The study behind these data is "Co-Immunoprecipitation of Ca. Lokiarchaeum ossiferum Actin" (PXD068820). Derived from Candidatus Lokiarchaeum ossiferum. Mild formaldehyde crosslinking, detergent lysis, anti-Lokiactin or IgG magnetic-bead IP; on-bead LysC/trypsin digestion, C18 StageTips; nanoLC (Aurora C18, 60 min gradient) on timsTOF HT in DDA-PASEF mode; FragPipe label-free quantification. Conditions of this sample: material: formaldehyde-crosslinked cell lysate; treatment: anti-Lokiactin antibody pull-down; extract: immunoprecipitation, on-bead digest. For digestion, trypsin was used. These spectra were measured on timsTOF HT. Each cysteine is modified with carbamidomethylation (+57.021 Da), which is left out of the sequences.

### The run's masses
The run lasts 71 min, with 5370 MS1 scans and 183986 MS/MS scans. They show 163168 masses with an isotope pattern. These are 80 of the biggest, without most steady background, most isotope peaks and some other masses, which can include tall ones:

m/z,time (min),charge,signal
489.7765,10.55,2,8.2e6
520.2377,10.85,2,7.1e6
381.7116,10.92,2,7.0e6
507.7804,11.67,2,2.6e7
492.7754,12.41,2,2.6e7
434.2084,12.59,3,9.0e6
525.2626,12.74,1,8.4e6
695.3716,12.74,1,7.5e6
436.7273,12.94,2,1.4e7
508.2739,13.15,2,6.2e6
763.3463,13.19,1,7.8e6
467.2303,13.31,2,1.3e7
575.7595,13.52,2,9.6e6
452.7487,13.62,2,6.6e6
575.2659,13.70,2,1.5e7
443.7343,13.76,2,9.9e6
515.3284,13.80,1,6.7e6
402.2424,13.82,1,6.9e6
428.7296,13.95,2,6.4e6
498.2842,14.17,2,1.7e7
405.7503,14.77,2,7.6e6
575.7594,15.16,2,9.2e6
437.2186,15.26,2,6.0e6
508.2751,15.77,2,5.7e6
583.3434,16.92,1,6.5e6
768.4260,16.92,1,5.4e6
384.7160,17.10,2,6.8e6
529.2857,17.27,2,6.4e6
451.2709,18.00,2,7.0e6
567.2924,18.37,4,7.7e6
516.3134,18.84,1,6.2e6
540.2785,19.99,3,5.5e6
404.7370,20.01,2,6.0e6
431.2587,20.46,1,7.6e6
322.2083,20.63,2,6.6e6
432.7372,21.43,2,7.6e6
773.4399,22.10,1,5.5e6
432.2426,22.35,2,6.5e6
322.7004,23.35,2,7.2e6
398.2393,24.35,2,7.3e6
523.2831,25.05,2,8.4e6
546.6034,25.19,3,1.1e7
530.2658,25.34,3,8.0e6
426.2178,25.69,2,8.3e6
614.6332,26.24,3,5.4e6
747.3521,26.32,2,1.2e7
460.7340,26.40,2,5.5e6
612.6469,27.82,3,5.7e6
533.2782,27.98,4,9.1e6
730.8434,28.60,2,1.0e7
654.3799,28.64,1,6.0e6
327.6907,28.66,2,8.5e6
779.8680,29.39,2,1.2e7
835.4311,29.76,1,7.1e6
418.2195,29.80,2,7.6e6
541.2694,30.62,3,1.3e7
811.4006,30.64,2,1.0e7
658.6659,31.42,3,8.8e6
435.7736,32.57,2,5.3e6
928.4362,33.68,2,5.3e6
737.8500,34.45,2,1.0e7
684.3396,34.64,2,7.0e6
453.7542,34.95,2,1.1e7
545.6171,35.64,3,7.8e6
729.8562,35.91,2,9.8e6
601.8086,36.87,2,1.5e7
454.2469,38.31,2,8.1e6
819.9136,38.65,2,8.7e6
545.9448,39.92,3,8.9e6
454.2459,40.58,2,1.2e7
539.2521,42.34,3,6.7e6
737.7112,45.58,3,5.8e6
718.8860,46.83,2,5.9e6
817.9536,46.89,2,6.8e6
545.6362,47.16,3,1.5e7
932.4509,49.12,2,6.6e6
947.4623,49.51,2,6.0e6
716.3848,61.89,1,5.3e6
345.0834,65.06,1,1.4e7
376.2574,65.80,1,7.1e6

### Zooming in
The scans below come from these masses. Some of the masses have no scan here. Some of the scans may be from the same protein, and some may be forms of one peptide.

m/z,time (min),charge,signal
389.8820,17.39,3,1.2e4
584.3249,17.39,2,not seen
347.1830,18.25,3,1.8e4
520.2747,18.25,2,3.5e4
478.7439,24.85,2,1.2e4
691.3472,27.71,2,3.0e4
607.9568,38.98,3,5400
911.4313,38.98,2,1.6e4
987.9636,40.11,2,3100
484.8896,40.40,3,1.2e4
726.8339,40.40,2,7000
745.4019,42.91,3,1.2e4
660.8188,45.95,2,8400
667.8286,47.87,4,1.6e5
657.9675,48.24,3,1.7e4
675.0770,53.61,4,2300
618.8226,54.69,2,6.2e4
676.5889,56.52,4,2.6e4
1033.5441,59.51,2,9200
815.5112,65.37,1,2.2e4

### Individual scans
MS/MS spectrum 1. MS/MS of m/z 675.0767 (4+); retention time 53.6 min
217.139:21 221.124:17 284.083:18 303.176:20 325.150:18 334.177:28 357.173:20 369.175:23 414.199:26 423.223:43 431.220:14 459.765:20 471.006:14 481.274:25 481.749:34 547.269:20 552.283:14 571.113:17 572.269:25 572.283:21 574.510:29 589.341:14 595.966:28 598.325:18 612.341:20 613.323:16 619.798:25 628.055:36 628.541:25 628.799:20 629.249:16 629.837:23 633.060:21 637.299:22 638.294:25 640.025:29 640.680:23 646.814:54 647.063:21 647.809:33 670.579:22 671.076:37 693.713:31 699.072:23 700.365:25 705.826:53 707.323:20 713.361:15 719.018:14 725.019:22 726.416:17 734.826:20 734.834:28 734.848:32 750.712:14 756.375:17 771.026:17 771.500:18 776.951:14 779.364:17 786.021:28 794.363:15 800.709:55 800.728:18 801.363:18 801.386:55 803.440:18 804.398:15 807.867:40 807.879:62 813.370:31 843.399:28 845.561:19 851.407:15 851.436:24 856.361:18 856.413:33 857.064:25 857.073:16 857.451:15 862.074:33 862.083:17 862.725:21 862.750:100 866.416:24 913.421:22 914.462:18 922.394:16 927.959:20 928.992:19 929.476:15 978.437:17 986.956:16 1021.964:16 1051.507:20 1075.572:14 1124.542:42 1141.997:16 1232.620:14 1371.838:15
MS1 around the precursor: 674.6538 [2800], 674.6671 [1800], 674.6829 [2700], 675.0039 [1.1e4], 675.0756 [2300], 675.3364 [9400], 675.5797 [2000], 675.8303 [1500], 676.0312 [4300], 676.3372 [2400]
What each peak is: 423.223 y3 +FEK; 637.299 y10^2+; 705.826 y11^2+ +H; 807.867 y13^2+ +FG; 862.074 y22^3+; 414.199 b4; 598.325 b6 +LA; 726.416 b7 +K; 1124.542 y9-H2O; 913.421 y15-NH3^2+; 670.579 p-H2O^4+
Plausible peptides: {"LGQDLAKEEVFGHMETAFRDFEK": "high, 90%"}
Protein: Pyruvate synthase subunit PorA (NEF87_002874, A0ABY6HVV1)

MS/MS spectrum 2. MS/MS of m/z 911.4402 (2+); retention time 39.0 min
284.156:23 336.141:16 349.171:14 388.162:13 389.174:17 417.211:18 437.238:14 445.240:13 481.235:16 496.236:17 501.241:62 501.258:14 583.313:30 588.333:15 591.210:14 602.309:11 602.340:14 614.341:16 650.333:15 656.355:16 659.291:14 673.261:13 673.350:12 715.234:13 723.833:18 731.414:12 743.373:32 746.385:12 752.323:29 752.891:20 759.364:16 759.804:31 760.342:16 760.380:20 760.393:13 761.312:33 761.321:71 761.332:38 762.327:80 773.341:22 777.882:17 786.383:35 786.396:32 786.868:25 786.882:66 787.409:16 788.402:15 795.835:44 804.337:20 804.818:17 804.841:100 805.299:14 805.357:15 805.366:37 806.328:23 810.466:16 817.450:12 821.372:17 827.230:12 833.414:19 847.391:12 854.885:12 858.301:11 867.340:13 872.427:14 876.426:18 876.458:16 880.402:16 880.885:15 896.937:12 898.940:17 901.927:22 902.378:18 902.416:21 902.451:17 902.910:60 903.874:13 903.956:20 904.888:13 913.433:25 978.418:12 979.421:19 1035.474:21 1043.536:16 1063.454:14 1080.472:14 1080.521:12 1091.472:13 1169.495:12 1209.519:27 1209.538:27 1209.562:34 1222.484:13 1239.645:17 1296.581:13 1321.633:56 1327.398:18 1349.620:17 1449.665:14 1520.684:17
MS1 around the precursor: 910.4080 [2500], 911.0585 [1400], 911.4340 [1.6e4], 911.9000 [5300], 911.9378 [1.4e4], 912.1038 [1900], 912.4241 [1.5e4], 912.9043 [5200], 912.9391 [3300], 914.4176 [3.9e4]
What each peak is: 445.240 y4; 673.350 y6 +LD; 787.409 y7 +N; 1321.633 y11; 786.383 y13^2+ +HL; 388.162 b3 +SYH; 501.241 b4 +L; 614.341 b5 +I; 743.373 b6 +E; 872.427 b7 +E; 1035.474 b8 +Y; 777.882 y13-NH3^2+; 902.416 p-H2O^2+; 902.910 p-NH3^2+
Plausible peptides: {"SYHLIEEYNLDNPSK": "very high, 99%"}
Protein: Pyruvate synthase subunit PorA (NEF87_002874, A0ABY6HVV1)

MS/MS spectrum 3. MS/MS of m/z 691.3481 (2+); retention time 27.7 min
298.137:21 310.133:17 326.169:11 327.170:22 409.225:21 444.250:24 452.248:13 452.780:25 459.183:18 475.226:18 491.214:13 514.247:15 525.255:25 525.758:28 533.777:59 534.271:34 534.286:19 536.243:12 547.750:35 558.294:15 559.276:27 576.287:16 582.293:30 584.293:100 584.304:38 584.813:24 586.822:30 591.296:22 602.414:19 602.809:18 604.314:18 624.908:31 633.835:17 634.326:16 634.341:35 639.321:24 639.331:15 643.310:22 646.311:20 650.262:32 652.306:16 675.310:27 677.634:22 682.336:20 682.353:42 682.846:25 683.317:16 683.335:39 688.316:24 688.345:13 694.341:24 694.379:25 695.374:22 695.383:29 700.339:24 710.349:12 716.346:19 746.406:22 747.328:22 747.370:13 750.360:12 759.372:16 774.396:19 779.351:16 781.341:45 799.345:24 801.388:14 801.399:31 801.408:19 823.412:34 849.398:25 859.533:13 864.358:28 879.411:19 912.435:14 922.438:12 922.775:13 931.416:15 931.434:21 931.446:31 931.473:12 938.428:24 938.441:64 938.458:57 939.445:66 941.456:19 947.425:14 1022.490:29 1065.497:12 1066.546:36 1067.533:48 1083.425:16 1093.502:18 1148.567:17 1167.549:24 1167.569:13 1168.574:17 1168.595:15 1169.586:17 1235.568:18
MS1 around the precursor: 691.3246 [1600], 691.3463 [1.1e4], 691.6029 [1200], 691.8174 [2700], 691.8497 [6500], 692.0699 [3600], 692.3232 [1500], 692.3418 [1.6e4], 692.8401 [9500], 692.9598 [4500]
What each peak is: 452.248 y4; 694.379 y6 +IE; 823.412 y7 +E; 938.441 y8 +D; 1066.546 y9 +K; 533.777 y9^2+; 1167.569 y10 +T; 584.293 y10^2+; 633.835 y11^2+ +V; 444.250 b4; 559.276 b5 +D; 688.316 b6 +E; 801.399 b7 +I; 1093.502 b9 +EY; 1235.568 b11 +AA; 525.255 y9-NH3^2+; 298.137 b3-H2O; 912.435 b8-H2O; 682.336 p-H2O^2+; 682.846 p-NH3^2+; 525.758 y9-NH3^2+ 13C; 939.445 y8 13C; 1168.574 y10 13C; 1169.586 y10 13C2
Plausible peptides: {"DVTKDEIEYAAK": "very high, 99%"}
Protein: Pyruvate synthase subunit PorA (NEF87_002874, A0ABY6HVV1)

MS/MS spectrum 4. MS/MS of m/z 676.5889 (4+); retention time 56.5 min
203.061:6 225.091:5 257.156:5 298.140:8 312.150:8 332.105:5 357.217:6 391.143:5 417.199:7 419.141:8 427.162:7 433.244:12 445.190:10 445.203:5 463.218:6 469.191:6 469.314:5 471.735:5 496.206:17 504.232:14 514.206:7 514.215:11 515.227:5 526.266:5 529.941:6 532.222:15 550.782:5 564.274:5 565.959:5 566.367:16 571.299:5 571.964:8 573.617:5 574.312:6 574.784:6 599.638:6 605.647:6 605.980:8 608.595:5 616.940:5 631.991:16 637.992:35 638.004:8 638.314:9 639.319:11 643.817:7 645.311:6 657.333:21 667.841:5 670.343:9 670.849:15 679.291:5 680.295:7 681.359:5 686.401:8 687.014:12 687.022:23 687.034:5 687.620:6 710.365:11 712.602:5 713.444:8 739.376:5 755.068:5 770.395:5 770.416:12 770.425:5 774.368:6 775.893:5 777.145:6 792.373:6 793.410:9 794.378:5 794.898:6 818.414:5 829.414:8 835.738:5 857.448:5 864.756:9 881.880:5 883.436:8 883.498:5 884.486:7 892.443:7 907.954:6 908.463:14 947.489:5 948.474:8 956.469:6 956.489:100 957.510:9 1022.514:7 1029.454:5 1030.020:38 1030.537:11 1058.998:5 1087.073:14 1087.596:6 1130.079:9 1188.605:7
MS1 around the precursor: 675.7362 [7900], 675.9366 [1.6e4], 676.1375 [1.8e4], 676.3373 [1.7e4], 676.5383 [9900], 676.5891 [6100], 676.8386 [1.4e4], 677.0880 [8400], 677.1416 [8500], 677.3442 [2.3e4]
What each peak is: 433.244 y4; 657.333 y6 +SH; 770.416 y7 +I; 883.498 y8 +I; 1087.596 y10 +GF; 670.343 y12^2+ +HD; 793.410 y14^2+ +FV; 857.448 y15^2+ +Q; 571.964 y15^3+; 907.954 y16^2+ +T; 605.647 y16^3+; 956.489 y17^2+ +P; 637.992 y17^3+; 1030.020 y18^2+ +F; 687.022 y18^3+; 1130.079 y20^2+ +SL; 445.190 b4; 532.222 b5 +S; 645.311 b6 +L; 792.373 b7 +F; 639.319 y6-H2O; 947.489 y17-H2O^2+; 312.150 b3-H2O; 514.215 b5-H2O; 774.368 b7-H2O; 1058.998 b19-NH3^2+; 417.199 a4; 504.232 a5; 419.141 int. SEDS; 463.218 int. DSLF; 710.365 int. PTQFVH; 605.980 y16^3+ 13C; 670.849 y12^2+ 13C
Plausible peptides: {"ISEDSLFPTQFVHDGFIISHSAQK": "very high, 99%"}
Protein: Pyruvate synthase subunit PorA (NEF87_002874, A0ABY6HVV1)

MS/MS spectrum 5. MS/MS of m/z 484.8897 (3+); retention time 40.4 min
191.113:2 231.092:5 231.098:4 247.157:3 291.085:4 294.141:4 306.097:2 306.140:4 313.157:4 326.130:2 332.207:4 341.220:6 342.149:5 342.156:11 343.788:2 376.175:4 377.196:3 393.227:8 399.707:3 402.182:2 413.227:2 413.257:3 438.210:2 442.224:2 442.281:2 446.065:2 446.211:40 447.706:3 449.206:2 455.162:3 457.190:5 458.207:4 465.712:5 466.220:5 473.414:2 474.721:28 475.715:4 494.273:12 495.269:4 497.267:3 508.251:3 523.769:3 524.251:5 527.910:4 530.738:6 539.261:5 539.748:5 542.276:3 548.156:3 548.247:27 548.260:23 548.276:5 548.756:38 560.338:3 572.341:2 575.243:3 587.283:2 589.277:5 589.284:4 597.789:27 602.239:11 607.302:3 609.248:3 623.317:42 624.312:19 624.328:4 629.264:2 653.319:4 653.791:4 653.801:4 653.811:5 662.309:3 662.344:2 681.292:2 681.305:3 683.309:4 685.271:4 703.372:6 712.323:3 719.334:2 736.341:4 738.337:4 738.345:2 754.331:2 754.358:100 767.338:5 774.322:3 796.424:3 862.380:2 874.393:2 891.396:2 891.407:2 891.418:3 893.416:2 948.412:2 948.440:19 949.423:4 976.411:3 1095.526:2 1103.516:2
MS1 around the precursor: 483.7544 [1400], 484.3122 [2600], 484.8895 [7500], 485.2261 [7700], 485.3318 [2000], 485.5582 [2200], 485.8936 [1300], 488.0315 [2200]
What each peak is: 393.227 y3 +AFR; 494.273 y4 +T; 623.317 y5 +E; 754.358 y6 +M; 891.418 y7 +H; 446.211 y7^2+; 948.440 y8 +G; 474.721 y8^2+; 1095.526 y9 +F; 548.260 y9^2+; 597.789 y10^2+ +V; 662.309 y11^2+ +E; 736.341 y6-H2O; 874.393 y7-NH3; 465.712 y8-H2O^2+; 539.261 y9-H2O^2+; 539.748 y9-NH3^2+; 589.277 y10-NH3^2+; 653.319 y11-H2O^2+; 653.801 y11-NH3^2+; 681.305 b6-H2O; 231.098 a2; 326.130 int. GHM; 342.156 int. FGH; 449.206 int. ETAF
Plausible peptides: {"EEVFGHMETAFR": "very high, 99%"}
Protein: Pyruvate synthase subunit PorA (NEF87_002874, A0ABY6HVV1)

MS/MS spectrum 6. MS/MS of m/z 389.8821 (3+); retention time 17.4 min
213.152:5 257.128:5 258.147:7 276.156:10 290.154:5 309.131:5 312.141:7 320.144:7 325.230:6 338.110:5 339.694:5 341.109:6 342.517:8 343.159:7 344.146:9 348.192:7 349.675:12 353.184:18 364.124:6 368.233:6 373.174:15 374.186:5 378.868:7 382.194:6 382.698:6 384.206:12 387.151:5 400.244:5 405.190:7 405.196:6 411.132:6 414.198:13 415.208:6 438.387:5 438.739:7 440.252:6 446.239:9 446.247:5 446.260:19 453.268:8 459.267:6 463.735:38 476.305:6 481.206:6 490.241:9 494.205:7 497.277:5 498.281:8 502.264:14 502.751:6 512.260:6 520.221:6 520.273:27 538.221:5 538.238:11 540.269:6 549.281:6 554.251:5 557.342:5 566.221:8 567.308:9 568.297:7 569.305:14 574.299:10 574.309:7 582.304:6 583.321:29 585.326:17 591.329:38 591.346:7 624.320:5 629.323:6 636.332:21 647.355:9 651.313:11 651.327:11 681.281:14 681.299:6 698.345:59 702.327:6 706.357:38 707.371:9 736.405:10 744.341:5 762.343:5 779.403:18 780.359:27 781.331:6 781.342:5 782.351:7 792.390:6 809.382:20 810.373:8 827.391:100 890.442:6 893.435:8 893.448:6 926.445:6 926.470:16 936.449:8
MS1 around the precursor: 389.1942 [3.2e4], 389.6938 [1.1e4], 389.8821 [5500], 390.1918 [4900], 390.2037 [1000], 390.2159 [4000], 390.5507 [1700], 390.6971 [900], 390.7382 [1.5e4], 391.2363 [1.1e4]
What each peak is: 276.156 y2 +EK; 446.260 y4 +GI; 583.321 y5 +H; 698.345 y6 +D; 349.675 y6^2+; 827.391 y7 +E; 414.198 y7^2+; 926.470 y8 +V; 463.735 y8^2+; 520.273 y9^2+ +L; 585.326 b5; 779.403 b7 +HG; 258.147 y2-H2O; 809.382 y7-H2O; 810.373 y7-NH3; 405.190 y7-H2O^2+; 453.268 b4-NH3; 567.308 b5-H2O; 568.297 b5-NH3; 353.184 b6-NH3^2+; 502.264 b9-H2O^2+; 502.751 b9-NH3^2+; 384.206 p-NH3^3+; 344.146 int. VED; 481.206 int. VEDH
Plausible peptides: {"KLVEDHGIEK": "very high, 99%"}
Protein: Pyruvate synthase subunit PorA (NEF87_002874, A0ABY6HVV1)

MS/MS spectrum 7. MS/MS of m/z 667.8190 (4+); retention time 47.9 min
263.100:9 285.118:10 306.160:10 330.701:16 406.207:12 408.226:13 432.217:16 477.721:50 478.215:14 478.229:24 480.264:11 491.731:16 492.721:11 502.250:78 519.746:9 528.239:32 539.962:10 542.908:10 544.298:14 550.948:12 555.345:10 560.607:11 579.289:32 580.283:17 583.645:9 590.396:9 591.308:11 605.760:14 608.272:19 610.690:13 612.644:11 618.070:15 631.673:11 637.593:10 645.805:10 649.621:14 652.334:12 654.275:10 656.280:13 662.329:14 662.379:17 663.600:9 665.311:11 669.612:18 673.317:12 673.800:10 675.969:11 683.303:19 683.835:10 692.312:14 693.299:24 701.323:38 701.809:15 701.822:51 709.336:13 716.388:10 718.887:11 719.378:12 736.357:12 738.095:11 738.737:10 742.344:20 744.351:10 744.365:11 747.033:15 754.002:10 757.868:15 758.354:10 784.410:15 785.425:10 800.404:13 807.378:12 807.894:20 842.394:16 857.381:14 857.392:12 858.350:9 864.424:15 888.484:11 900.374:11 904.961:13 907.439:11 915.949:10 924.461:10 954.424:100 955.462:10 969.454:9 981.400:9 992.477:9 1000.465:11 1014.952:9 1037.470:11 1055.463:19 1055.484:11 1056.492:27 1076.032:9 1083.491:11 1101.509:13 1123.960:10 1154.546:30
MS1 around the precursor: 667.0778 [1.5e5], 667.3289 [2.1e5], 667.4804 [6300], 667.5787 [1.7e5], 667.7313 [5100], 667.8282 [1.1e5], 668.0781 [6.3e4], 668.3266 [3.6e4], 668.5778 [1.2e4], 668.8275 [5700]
What each peak is: 432.217 y4; 579.289 y5 +F; 742.344 y6 +Y; 857.381 y7 +D; 954.424 y8 +P; 477.721 y8^2+; 1055.484 y9 +T; 528.239 y9^2+; 1154.546 y10 +V; 502.250 b4; 842.394 b7 +PEN; 1000.465 b9 +TG; 1101.509 b10 +T; 701.323 b13^2+ +WGG; 757.868 b14^2+ +I; 1037.470 y9-H2O; 491.731 b9-H2O^2+; 1083.491 b10-H2O; 692.312 b13-H2O^2+; 955.462 b18-NH3^2+; 701.822 b13^2+ 13C
Plausible peptides: {"HHLNPENTGTWGGIVTPDYFAEGR": "very high, 99%"}
Protein: Pyruvate synthase subunit PorA (NEF87_002874, A0ABY6HVV1)

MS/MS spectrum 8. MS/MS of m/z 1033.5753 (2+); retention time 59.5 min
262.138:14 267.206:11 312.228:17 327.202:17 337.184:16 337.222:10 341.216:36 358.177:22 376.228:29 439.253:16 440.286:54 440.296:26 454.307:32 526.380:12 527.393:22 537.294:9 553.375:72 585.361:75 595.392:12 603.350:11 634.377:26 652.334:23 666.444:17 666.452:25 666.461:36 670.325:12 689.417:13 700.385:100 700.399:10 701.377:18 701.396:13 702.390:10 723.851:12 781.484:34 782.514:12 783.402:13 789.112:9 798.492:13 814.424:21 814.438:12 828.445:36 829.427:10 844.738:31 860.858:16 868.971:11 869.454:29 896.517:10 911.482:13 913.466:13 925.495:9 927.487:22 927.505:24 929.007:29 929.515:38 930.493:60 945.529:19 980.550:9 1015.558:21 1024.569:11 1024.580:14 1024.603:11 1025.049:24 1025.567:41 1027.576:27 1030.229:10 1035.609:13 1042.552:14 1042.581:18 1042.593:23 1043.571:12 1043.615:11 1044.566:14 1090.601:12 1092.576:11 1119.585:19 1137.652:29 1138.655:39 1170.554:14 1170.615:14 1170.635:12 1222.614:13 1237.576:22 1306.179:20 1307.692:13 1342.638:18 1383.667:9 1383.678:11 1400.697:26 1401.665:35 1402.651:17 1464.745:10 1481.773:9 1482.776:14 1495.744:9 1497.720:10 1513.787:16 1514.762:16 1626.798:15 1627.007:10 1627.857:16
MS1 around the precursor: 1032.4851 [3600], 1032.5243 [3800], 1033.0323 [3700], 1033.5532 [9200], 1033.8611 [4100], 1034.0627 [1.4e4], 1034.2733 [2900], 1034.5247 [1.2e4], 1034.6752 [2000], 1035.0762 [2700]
What each peak is: 262.138 y2 +DK; 585.361 y5 +PLL; 700.385 y6 +D; 828.445 y7 +Q; 1042.581 y9 +LT; 1170.635 y10 +Q; 1400.697 y12 +DD; 1513.787 y13 +I; 927.505 y16^2+ +VQI; 312.228 b3 +IVV; 440.286 b4 +Q; 553.375 b5 +I; 666.452 b6 +I; 781.484 b7 +D; 896.517 b8 +D; 1024.569 b9 +Q; 1137.652 b10 +L; 1481.773 b13 +TQD; 911.482 y8-H2O; 1025.567 y9-NH3; 1383.667 y12-NH3; 1495.744 y13-H2O; 868.971 y15-H2O^2+; 869.454 y15-NH3^2+; 1464.745 b13-NH3; 1025.049 p-NH3^2+; 327.202 int. VVQ; 341.216 int. VQI; 439.253 int. DPLL; 1138.655 b10 13C; 1482.776 b13 13C
Plausible peptides: {"IVVQIIDDQLTQDPLLDK": "very high, 99%"}
Protein: GPP34 family phosphoprotein (NEF87_001745, A0ABY6HPM0)

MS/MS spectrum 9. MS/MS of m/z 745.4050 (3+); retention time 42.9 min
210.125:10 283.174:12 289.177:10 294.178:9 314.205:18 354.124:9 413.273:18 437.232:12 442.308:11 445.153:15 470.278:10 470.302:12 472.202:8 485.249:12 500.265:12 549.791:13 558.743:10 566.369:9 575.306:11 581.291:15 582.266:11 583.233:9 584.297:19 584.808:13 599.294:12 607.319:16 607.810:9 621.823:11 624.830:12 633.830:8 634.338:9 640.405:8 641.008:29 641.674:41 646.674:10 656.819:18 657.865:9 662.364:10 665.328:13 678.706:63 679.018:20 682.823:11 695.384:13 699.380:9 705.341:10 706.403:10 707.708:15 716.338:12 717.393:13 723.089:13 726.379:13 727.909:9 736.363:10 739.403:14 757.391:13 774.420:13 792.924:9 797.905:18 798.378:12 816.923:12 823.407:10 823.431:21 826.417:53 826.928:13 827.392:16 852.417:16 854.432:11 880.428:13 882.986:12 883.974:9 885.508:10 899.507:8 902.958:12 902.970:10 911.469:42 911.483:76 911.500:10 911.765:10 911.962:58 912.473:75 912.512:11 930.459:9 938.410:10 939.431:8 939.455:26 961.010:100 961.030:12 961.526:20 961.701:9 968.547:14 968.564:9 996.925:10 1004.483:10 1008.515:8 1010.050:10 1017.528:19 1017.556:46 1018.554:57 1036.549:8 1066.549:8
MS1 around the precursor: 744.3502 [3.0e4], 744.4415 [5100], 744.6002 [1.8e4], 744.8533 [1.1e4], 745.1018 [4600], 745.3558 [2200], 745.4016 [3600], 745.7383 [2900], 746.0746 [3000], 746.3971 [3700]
Relative to scan 3, this peptide measures about 852.51 Da heavier. Shared peaks include scan 3's y7, y9, y10^2+ and y11^2+.
What each peak is: 581.291 y5; 823.431 y7 +EI; 1066.549 y9 +KD; 584.297 y10^2+ +T; 633.830 y11^2+ +V; 797.905 y14^2+ +GRD; 826.417 y15^2+ +G; 911.469 y17^2+ +GL; 961.010 y18^2+ +V; 641.008 y18^3+; 1017.556 y19^2+ +I; 314.205 b3 +SLI; 413.273 b4 +V; 470.302 b5 +G; 640.405 b7 +LG; 968.547 b10 +GRD; 706.403 b14^2+; 624.830 y11-H2O^2+; 682.823 y12-NH3^2+; 902.958 y17-NH3^2+; 882.986 b17-H2O^2+; 739.403 p-H2O^3+
Plausible peptides: {"SLIVGLGGRDVTKDEIEYAAK": "very high, 99%"}
Protein: Pyruvate synthase subunit PorA (NEF87_002874, A0ABY6HVV1)

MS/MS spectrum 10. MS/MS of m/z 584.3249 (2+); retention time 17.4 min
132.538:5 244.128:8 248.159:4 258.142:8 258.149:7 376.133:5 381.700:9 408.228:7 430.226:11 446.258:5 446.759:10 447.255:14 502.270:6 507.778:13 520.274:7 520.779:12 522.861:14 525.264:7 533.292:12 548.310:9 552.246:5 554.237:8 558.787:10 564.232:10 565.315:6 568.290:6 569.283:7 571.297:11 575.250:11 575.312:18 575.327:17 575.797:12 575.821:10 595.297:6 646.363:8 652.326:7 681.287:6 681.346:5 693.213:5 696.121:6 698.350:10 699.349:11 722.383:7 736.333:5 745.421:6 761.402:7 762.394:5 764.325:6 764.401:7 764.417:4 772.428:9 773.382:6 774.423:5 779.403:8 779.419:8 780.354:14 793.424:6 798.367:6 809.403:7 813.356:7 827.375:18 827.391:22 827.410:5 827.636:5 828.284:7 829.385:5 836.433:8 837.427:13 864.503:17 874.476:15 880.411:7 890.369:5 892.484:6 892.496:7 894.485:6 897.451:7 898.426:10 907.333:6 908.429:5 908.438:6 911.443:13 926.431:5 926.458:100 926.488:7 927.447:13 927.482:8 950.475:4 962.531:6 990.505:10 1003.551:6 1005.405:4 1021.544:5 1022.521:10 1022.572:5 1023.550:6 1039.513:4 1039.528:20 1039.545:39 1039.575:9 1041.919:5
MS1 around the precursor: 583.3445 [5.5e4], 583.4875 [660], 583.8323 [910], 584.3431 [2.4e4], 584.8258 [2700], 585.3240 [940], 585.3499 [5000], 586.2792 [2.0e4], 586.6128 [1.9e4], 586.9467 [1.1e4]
Same neutral mass as scan 6, in a different charge state and at about the same time. Shared peaks include scan 6's b7, y4, y6, y7, y8 and y9^2+.
What each peak is: 446.258 y4; 698.350 y6 +DH; 827.391 y7 +E; 926.458 y8 +V; 1039.545 y9 +L; 520.274 y9^2+; 722.383 b6; 779.403 b7 +G; 892.484 b8 +I; 1021.544 b9 +E; 258.142 y2-H2O; 565.315 y5-H2O; 908.438 y8-H2O; 1022.521 y9-NH3; 568.290 b5-NH3; 761.402 b7-H2O; 381.700 b7-NH3^2+; 874.476 b8-H2O; 502.270 b9-H2O^2+; 575.312 p-H2O^2+
Plausible peptides: {"KLVEDHGIEK": "very high, 99%"}
Protein: Pyruvate synthase subunit PorA (NEF87_002874, A0ABY6HVV1)

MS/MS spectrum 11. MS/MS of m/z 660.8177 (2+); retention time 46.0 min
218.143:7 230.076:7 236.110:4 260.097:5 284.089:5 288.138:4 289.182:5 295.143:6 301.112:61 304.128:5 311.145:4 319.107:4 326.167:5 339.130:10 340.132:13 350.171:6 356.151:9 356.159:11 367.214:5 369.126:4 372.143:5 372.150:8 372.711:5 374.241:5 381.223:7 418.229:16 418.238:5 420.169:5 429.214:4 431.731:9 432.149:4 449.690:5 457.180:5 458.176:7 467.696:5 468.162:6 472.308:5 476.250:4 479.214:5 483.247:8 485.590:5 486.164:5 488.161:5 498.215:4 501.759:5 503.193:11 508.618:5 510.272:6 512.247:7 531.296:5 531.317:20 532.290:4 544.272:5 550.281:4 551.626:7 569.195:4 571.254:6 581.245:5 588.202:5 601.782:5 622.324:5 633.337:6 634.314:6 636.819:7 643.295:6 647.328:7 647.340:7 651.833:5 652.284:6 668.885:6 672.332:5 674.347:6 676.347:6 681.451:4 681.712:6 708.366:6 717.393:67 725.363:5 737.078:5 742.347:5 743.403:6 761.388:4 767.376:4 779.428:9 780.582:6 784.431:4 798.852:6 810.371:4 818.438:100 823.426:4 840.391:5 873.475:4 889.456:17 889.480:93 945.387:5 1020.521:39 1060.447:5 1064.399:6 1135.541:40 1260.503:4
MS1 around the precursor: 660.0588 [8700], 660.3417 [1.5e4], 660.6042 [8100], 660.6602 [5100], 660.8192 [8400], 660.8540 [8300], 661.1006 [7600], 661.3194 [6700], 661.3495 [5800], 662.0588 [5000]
What each peak is: 289.182 y3 +AAK; 418.229 y4 +E; 531.317 y5 +I; 717.393 y6 +W; 818.438 y7 +T; 889.480 y8 +A; 1020.521 y9 +M; 1135.541 y10 +D; 301.112 b3 +AND; 432.149 b4 +M; 503.193 b5 +A; 501.759 y9-H2O^2+; 284.089 b3-NH3; 486.164 b5-NH3; 230.076 int. ND; 429.214 int. WIE
Plausible peptides: {"ANDMATWIEAAK": "very high, 99%"}
Protein: Sulfatase N-terminal domain-containing protein (NEF87_003657, A0ABY6HV27)

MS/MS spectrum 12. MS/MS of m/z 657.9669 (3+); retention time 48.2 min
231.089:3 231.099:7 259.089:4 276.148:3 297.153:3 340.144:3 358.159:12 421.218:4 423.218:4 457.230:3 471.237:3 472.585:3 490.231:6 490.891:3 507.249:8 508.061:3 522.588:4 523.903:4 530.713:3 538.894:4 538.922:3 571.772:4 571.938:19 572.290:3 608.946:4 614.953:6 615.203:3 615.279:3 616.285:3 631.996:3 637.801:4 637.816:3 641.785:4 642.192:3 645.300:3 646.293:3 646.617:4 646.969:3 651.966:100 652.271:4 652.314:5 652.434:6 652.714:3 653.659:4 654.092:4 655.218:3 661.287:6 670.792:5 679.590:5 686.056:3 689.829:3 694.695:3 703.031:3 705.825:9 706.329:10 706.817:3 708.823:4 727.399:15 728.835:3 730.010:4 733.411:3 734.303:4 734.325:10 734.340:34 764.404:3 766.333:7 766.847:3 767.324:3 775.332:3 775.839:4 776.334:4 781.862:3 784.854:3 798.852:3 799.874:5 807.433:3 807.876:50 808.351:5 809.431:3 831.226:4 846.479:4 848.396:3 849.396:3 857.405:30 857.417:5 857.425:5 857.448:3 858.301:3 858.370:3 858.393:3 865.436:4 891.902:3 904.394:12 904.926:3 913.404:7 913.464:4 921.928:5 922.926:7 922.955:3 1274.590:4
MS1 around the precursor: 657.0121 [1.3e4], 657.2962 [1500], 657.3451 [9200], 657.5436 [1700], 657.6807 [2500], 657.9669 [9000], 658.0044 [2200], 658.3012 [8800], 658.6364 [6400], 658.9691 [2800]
Against scan 5, this peptide measures about 519.23 Da heavier. Moved by the same mass, divided by the ion's charge: that scan's y7^2+ to 705.825 (y11^2+ here), y8^2+ to 734.340 (y12^2+ here), y9^2+ to 807.876 (y13^2+ here), y10^2+ to 857.405 (y14^2+ here), y11^2+ to 921.928 (y15^2+ here).
What each peak is: 423.218 y3 +FEK; 421.218 y6^2+ +FRD; 507.249 y8^2+ +TA; 571.772 y9^2+ +E; 705.825 y11^2+ +HM; 734.340 y12^2+ +G; 807.876 y13^2+ +F; 857.405 y14^2+ +V; 571.938 y14^3+; 921.928 y15^2+ +E; 614.953 y15^3+; 259.089 b2 +EE; 358.159 b3 +V; 775.332 b13^2+; 913.404 b15^2+ +FE; 798.852 y13-H2O^2+; 848.396 y14-H2O^2+; 340.144 b3-H2O; 708.823 b12-H2O^2+; 766.333 b13-H2O^2+; 904.394 b15-H2O^2+; 231.099 a2; 651.966 p-H2O^3+; 706.329 y11^2+ 13C; 775.839 b13^2+ 13C; 776.334 b13^2+ 13C2
Plausible peptides: {"EEVFGHMETAFRDFEK": "very high, 99%"}
Protein: Pyruvate synthase subunit PorA (NEF87_002874, A0ABY6HVV1)

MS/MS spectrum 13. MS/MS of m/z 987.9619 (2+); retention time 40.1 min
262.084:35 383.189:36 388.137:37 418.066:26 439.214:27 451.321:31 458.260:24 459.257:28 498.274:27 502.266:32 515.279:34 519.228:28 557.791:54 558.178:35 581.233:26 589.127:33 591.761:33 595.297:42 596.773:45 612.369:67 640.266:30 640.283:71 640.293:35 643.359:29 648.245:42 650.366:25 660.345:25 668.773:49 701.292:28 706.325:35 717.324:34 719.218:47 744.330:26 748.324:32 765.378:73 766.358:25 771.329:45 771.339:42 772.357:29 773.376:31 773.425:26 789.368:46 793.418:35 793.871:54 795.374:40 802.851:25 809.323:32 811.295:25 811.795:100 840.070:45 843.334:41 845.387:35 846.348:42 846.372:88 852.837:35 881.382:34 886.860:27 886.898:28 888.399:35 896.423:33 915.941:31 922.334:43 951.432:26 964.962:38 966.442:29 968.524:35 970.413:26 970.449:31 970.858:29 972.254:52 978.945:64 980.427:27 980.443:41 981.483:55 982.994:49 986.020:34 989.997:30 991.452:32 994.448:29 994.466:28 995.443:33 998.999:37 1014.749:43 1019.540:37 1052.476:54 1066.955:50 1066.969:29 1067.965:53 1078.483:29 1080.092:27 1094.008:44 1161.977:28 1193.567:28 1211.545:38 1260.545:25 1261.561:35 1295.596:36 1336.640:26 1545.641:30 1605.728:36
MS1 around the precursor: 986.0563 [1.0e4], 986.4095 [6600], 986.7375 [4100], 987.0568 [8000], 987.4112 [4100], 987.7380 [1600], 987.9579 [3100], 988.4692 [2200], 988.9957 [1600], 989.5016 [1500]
What each peak is: 439.214 y3 +YEK; 640.293 y5 +SN; 771.339 y6 +M; 981.483 y8 +PI; 802.851 y14^2+; 846.372 y15^2+ +S; 458.260 b5; 515.279 b6 +G; 765.378 b8 +YS; 994.448 b10 +ND; 1078.483 y9-H2O; 596.773 y10-H2O^2+; 640.283 y11-H2O^2+; 886.898 y16-H2O^2+; 660.345 b7-H2O; 978.945 p-H2O^2+; 995.443 b10 13C
Plausible peptides: {"AIVSSGYSNDPIMSNYEK": "very high, 99%"}
Protein: Sensor histidine kinase RcsC (NEF87_002440, A0ABY6HRM0)

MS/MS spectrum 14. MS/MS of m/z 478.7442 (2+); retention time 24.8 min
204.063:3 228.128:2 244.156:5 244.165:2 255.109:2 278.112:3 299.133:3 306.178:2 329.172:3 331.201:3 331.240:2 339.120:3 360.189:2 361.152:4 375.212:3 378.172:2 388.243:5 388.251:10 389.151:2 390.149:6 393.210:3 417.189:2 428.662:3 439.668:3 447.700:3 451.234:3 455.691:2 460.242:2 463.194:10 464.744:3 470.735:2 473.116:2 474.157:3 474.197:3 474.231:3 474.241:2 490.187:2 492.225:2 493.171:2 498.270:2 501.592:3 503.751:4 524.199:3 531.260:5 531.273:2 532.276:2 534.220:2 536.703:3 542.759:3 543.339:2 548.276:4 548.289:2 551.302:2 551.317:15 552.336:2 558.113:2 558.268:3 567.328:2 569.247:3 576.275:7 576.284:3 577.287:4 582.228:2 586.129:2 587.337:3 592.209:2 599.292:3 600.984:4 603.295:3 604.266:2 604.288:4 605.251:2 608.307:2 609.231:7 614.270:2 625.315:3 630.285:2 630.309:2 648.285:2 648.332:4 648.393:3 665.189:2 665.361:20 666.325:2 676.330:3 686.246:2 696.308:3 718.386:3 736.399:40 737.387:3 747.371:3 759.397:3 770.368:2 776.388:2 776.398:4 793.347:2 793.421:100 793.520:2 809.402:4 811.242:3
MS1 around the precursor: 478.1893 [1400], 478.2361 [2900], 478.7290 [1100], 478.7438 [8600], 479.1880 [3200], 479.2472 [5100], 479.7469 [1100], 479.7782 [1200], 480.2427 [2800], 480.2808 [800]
What each peak is: 388.251 y4; 551.317 y5 +Y; 665.361 y6 +N; 736.399 y7 +A; 793.421 y8 +G; 648.332 y6-NH3; 360.189 y7-NH3^2+; 776.398 y8-NH3; 609.231 b6-NH3; 793.347 b8-NH3; 278.112 int. NY
Plausible peptides: {"YGANYGIAK": "very high, 99%"}
Protein: Sulfatase N-terminal domain-containing protein (NEF87_003657, A0ABY6HV27)

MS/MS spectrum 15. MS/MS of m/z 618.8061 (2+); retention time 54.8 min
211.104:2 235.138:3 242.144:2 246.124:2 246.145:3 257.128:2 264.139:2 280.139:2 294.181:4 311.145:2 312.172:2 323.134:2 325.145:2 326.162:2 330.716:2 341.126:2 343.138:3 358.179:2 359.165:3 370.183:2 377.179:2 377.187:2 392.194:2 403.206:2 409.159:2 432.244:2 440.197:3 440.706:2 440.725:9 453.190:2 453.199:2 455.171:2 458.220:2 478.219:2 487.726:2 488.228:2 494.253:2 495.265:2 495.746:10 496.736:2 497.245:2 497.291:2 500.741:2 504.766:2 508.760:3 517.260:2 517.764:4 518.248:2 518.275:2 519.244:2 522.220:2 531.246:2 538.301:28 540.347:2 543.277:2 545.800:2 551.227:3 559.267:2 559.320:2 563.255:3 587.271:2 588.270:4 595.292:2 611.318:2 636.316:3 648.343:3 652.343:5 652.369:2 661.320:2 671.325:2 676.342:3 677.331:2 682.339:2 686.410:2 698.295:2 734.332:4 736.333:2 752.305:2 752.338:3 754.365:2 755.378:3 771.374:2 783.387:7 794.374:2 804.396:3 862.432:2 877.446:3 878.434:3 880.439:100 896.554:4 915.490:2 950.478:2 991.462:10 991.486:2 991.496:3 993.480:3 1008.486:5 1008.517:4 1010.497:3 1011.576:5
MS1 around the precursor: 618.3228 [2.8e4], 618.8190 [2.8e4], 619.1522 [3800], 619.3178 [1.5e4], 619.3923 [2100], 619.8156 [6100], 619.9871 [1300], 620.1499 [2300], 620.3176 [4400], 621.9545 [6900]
What each peak is: 294.181 y2 +FK; 538.301 y4 +PF; 652.343 y5 +N; 783.387 y6 +M; 392.194 y6^2+; 880.439 y7 +P; 440.725 y7^2+; 1008.486 y8 +Q; 991.462 y8-NH3; 211.104 b2-H2O; 440.197 int. PMNP; 734.332 int. PMNPFF
Plausible peptides: {"(ac)-SVQPMNPFFK": "high, 95%"}
Protein: Pyruvate synthase subunit PorA (NEF87_002874, A0ABY6HVV1)

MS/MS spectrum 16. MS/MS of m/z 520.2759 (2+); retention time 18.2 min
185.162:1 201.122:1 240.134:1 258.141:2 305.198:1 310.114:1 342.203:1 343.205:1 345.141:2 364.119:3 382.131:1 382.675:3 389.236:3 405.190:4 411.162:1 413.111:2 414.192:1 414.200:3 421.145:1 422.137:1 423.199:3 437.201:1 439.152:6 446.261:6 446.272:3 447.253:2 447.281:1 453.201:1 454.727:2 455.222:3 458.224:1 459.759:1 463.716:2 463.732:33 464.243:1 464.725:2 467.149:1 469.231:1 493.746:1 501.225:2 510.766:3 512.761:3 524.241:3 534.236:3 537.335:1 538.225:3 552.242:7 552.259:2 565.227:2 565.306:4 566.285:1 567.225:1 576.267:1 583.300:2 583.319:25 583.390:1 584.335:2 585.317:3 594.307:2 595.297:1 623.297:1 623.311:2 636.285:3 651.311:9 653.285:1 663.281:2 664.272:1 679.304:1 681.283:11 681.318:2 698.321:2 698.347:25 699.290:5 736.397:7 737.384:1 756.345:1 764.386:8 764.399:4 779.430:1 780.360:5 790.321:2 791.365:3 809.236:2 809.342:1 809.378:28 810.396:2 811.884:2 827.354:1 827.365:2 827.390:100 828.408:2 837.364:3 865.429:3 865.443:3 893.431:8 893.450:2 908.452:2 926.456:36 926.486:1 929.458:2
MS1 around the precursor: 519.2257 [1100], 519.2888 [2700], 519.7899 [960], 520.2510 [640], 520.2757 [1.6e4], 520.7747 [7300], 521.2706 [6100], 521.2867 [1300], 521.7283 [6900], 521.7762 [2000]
Relative to scan 6, the neutral mass is about 128.09 Da lighter. Recurring here: scan 6's y4, y5, y6, y7, y7^2+, y8 and y8^2+. Moved by the same mass: that scan's b7 to 651.311 (b6 here).
What each peak is: 389.236 y3 +IEK; 446.261 y4 +G; 583.319 y5 +H; 698.347 y6 +D; 827.390 y7 +E; 414.200 y7^2+; 926.456 y8 +V; 463.732 y8^2+; 342.203 b3 +LVE; 651.311 b6 +DHG; 764.399 b7 +I; 893.431 b8 +E; 258.141 y2-H2O; 565.306 y5-H2O; 681.318 y6-NH3; 809.378 y7-H2O; 405.190 y7-H2O^2+; 908.452 y8-H2O; 454.727 y8-H2O^2+; 455.222 y8-NH3^2+; 185.162 a2; 623.311 a6; 736.397 a7; 865.443 a8; 310.114 int. DHG; 423.199 int. DHGI
Plausible peptides: {"LVEDHGIEK": "very high, 99%"}
Protein: Pyruvate synthase subunit PorA (NEF87_002874, A0ABY6HVV1)

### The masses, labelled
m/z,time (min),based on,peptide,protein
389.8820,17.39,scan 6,KLVEDHGIEK,Pyruvate synthase subunit PorA (A0ABY6HVV1)
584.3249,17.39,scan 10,KLVEDHGIEK,Pyruvate synthase subunit PorA (A0ABY6HVV1)
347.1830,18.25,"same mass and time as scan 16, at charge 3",LVEDHGIEK,Pyruvate synthase subunit PorA (A0ABY6HVV1)
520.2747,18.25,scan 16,LVEDHGIEK,Pyruvate synthase subunit PorA (A0ABY6HVV1)
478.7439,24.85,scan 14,YGANYGIAK,Sulfatase N-terminal domain-containing protein (A0ABY6HV27)
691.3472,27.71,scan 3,DVTKDEIEYAAK,Pyruvate synthase subunit PorA (A0ABY6HVV1)
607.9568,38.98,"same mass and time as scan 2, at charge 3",SYHLIEEYNLDNPSK,Pyruvate synthase subunit PorA (A0ABY6HVV1)
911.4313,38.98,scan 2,SYHLIEEYNLDNPSK,Pyruvate synthase subunit PorA (A0ABY6HVV1)
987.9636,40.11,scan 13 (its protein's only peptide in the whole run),AIVSSGYSNDPIMSNYEK,Sensor histidine kinase RcsC (A0ABY6HRM0) (rests on one peptide)
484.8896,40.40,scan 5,EEVFGHMETAFR,Pyruvate synthase subunit PorA (A0ABY6HVV1)
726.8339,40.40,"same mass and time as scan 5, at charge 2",EEVFGHMETAFR,Pyruvate synthase subunit PorA (A0ABY6HVV1)
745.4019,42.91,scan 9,SLIVGLGGRDVTKDEIEYAAK,Pyruvate synthase subunit PorA (A0ABY6HVV1)
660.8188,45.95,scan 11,ANDMATWIEAAK,Sulfatase N-terminal domain-containing protein (A0ABY6HV27)
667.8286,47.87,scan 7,HHLNPENTGTWGGIVTPDYFAEGR,Pyruvate synthase subunit PorA (A0ABY6HVV1)
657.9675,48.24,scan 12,EEVFGHMETAFRDFEK,Pyruvate synthase subunit PorA (A0ABY6HVV1)
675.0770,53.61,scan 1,LGQDLAKEEVFGHMETAFRDFEK,Pyruvate synthase subunit PorA (A0ABY6HVV1)
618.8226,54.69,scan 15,(ac)-SVQPMNPFFK,Pyruvate synthase subunit PorA (A0ABY6HVV1)
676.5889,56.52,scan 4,ISEDSLFPTQFVHDGFIISHSAQK,Pyruvate synthase subunit PorA (A0ABY6HVV1)
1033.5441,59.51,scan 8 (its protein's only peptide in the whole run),IVVQIIDDQLTQDPLLDK,GPP34 family phosphoprotein (A0ABY6HPM0) (rests on one peptide)
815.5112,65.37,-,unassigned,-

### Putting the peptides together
- Scans 1, 2, 3, 4, 5, 6, 7, 9, 10, 12, 15 and 16: 11 peptides of Pyruvate synthase subunit PorA (NEF87_002874, A0ABY6HVV1). These scans cover residues 2-11, 166-189, 208-254, 259-273, 314-323 and 357-377 of its 407 residues.
- Scans 11 and 14: 2 peptides of Sulfatase N-terminal domain-containing protein (NEF87_003657, A0ABY6HV27). These scans cover residues 136-156 of its 250 residues.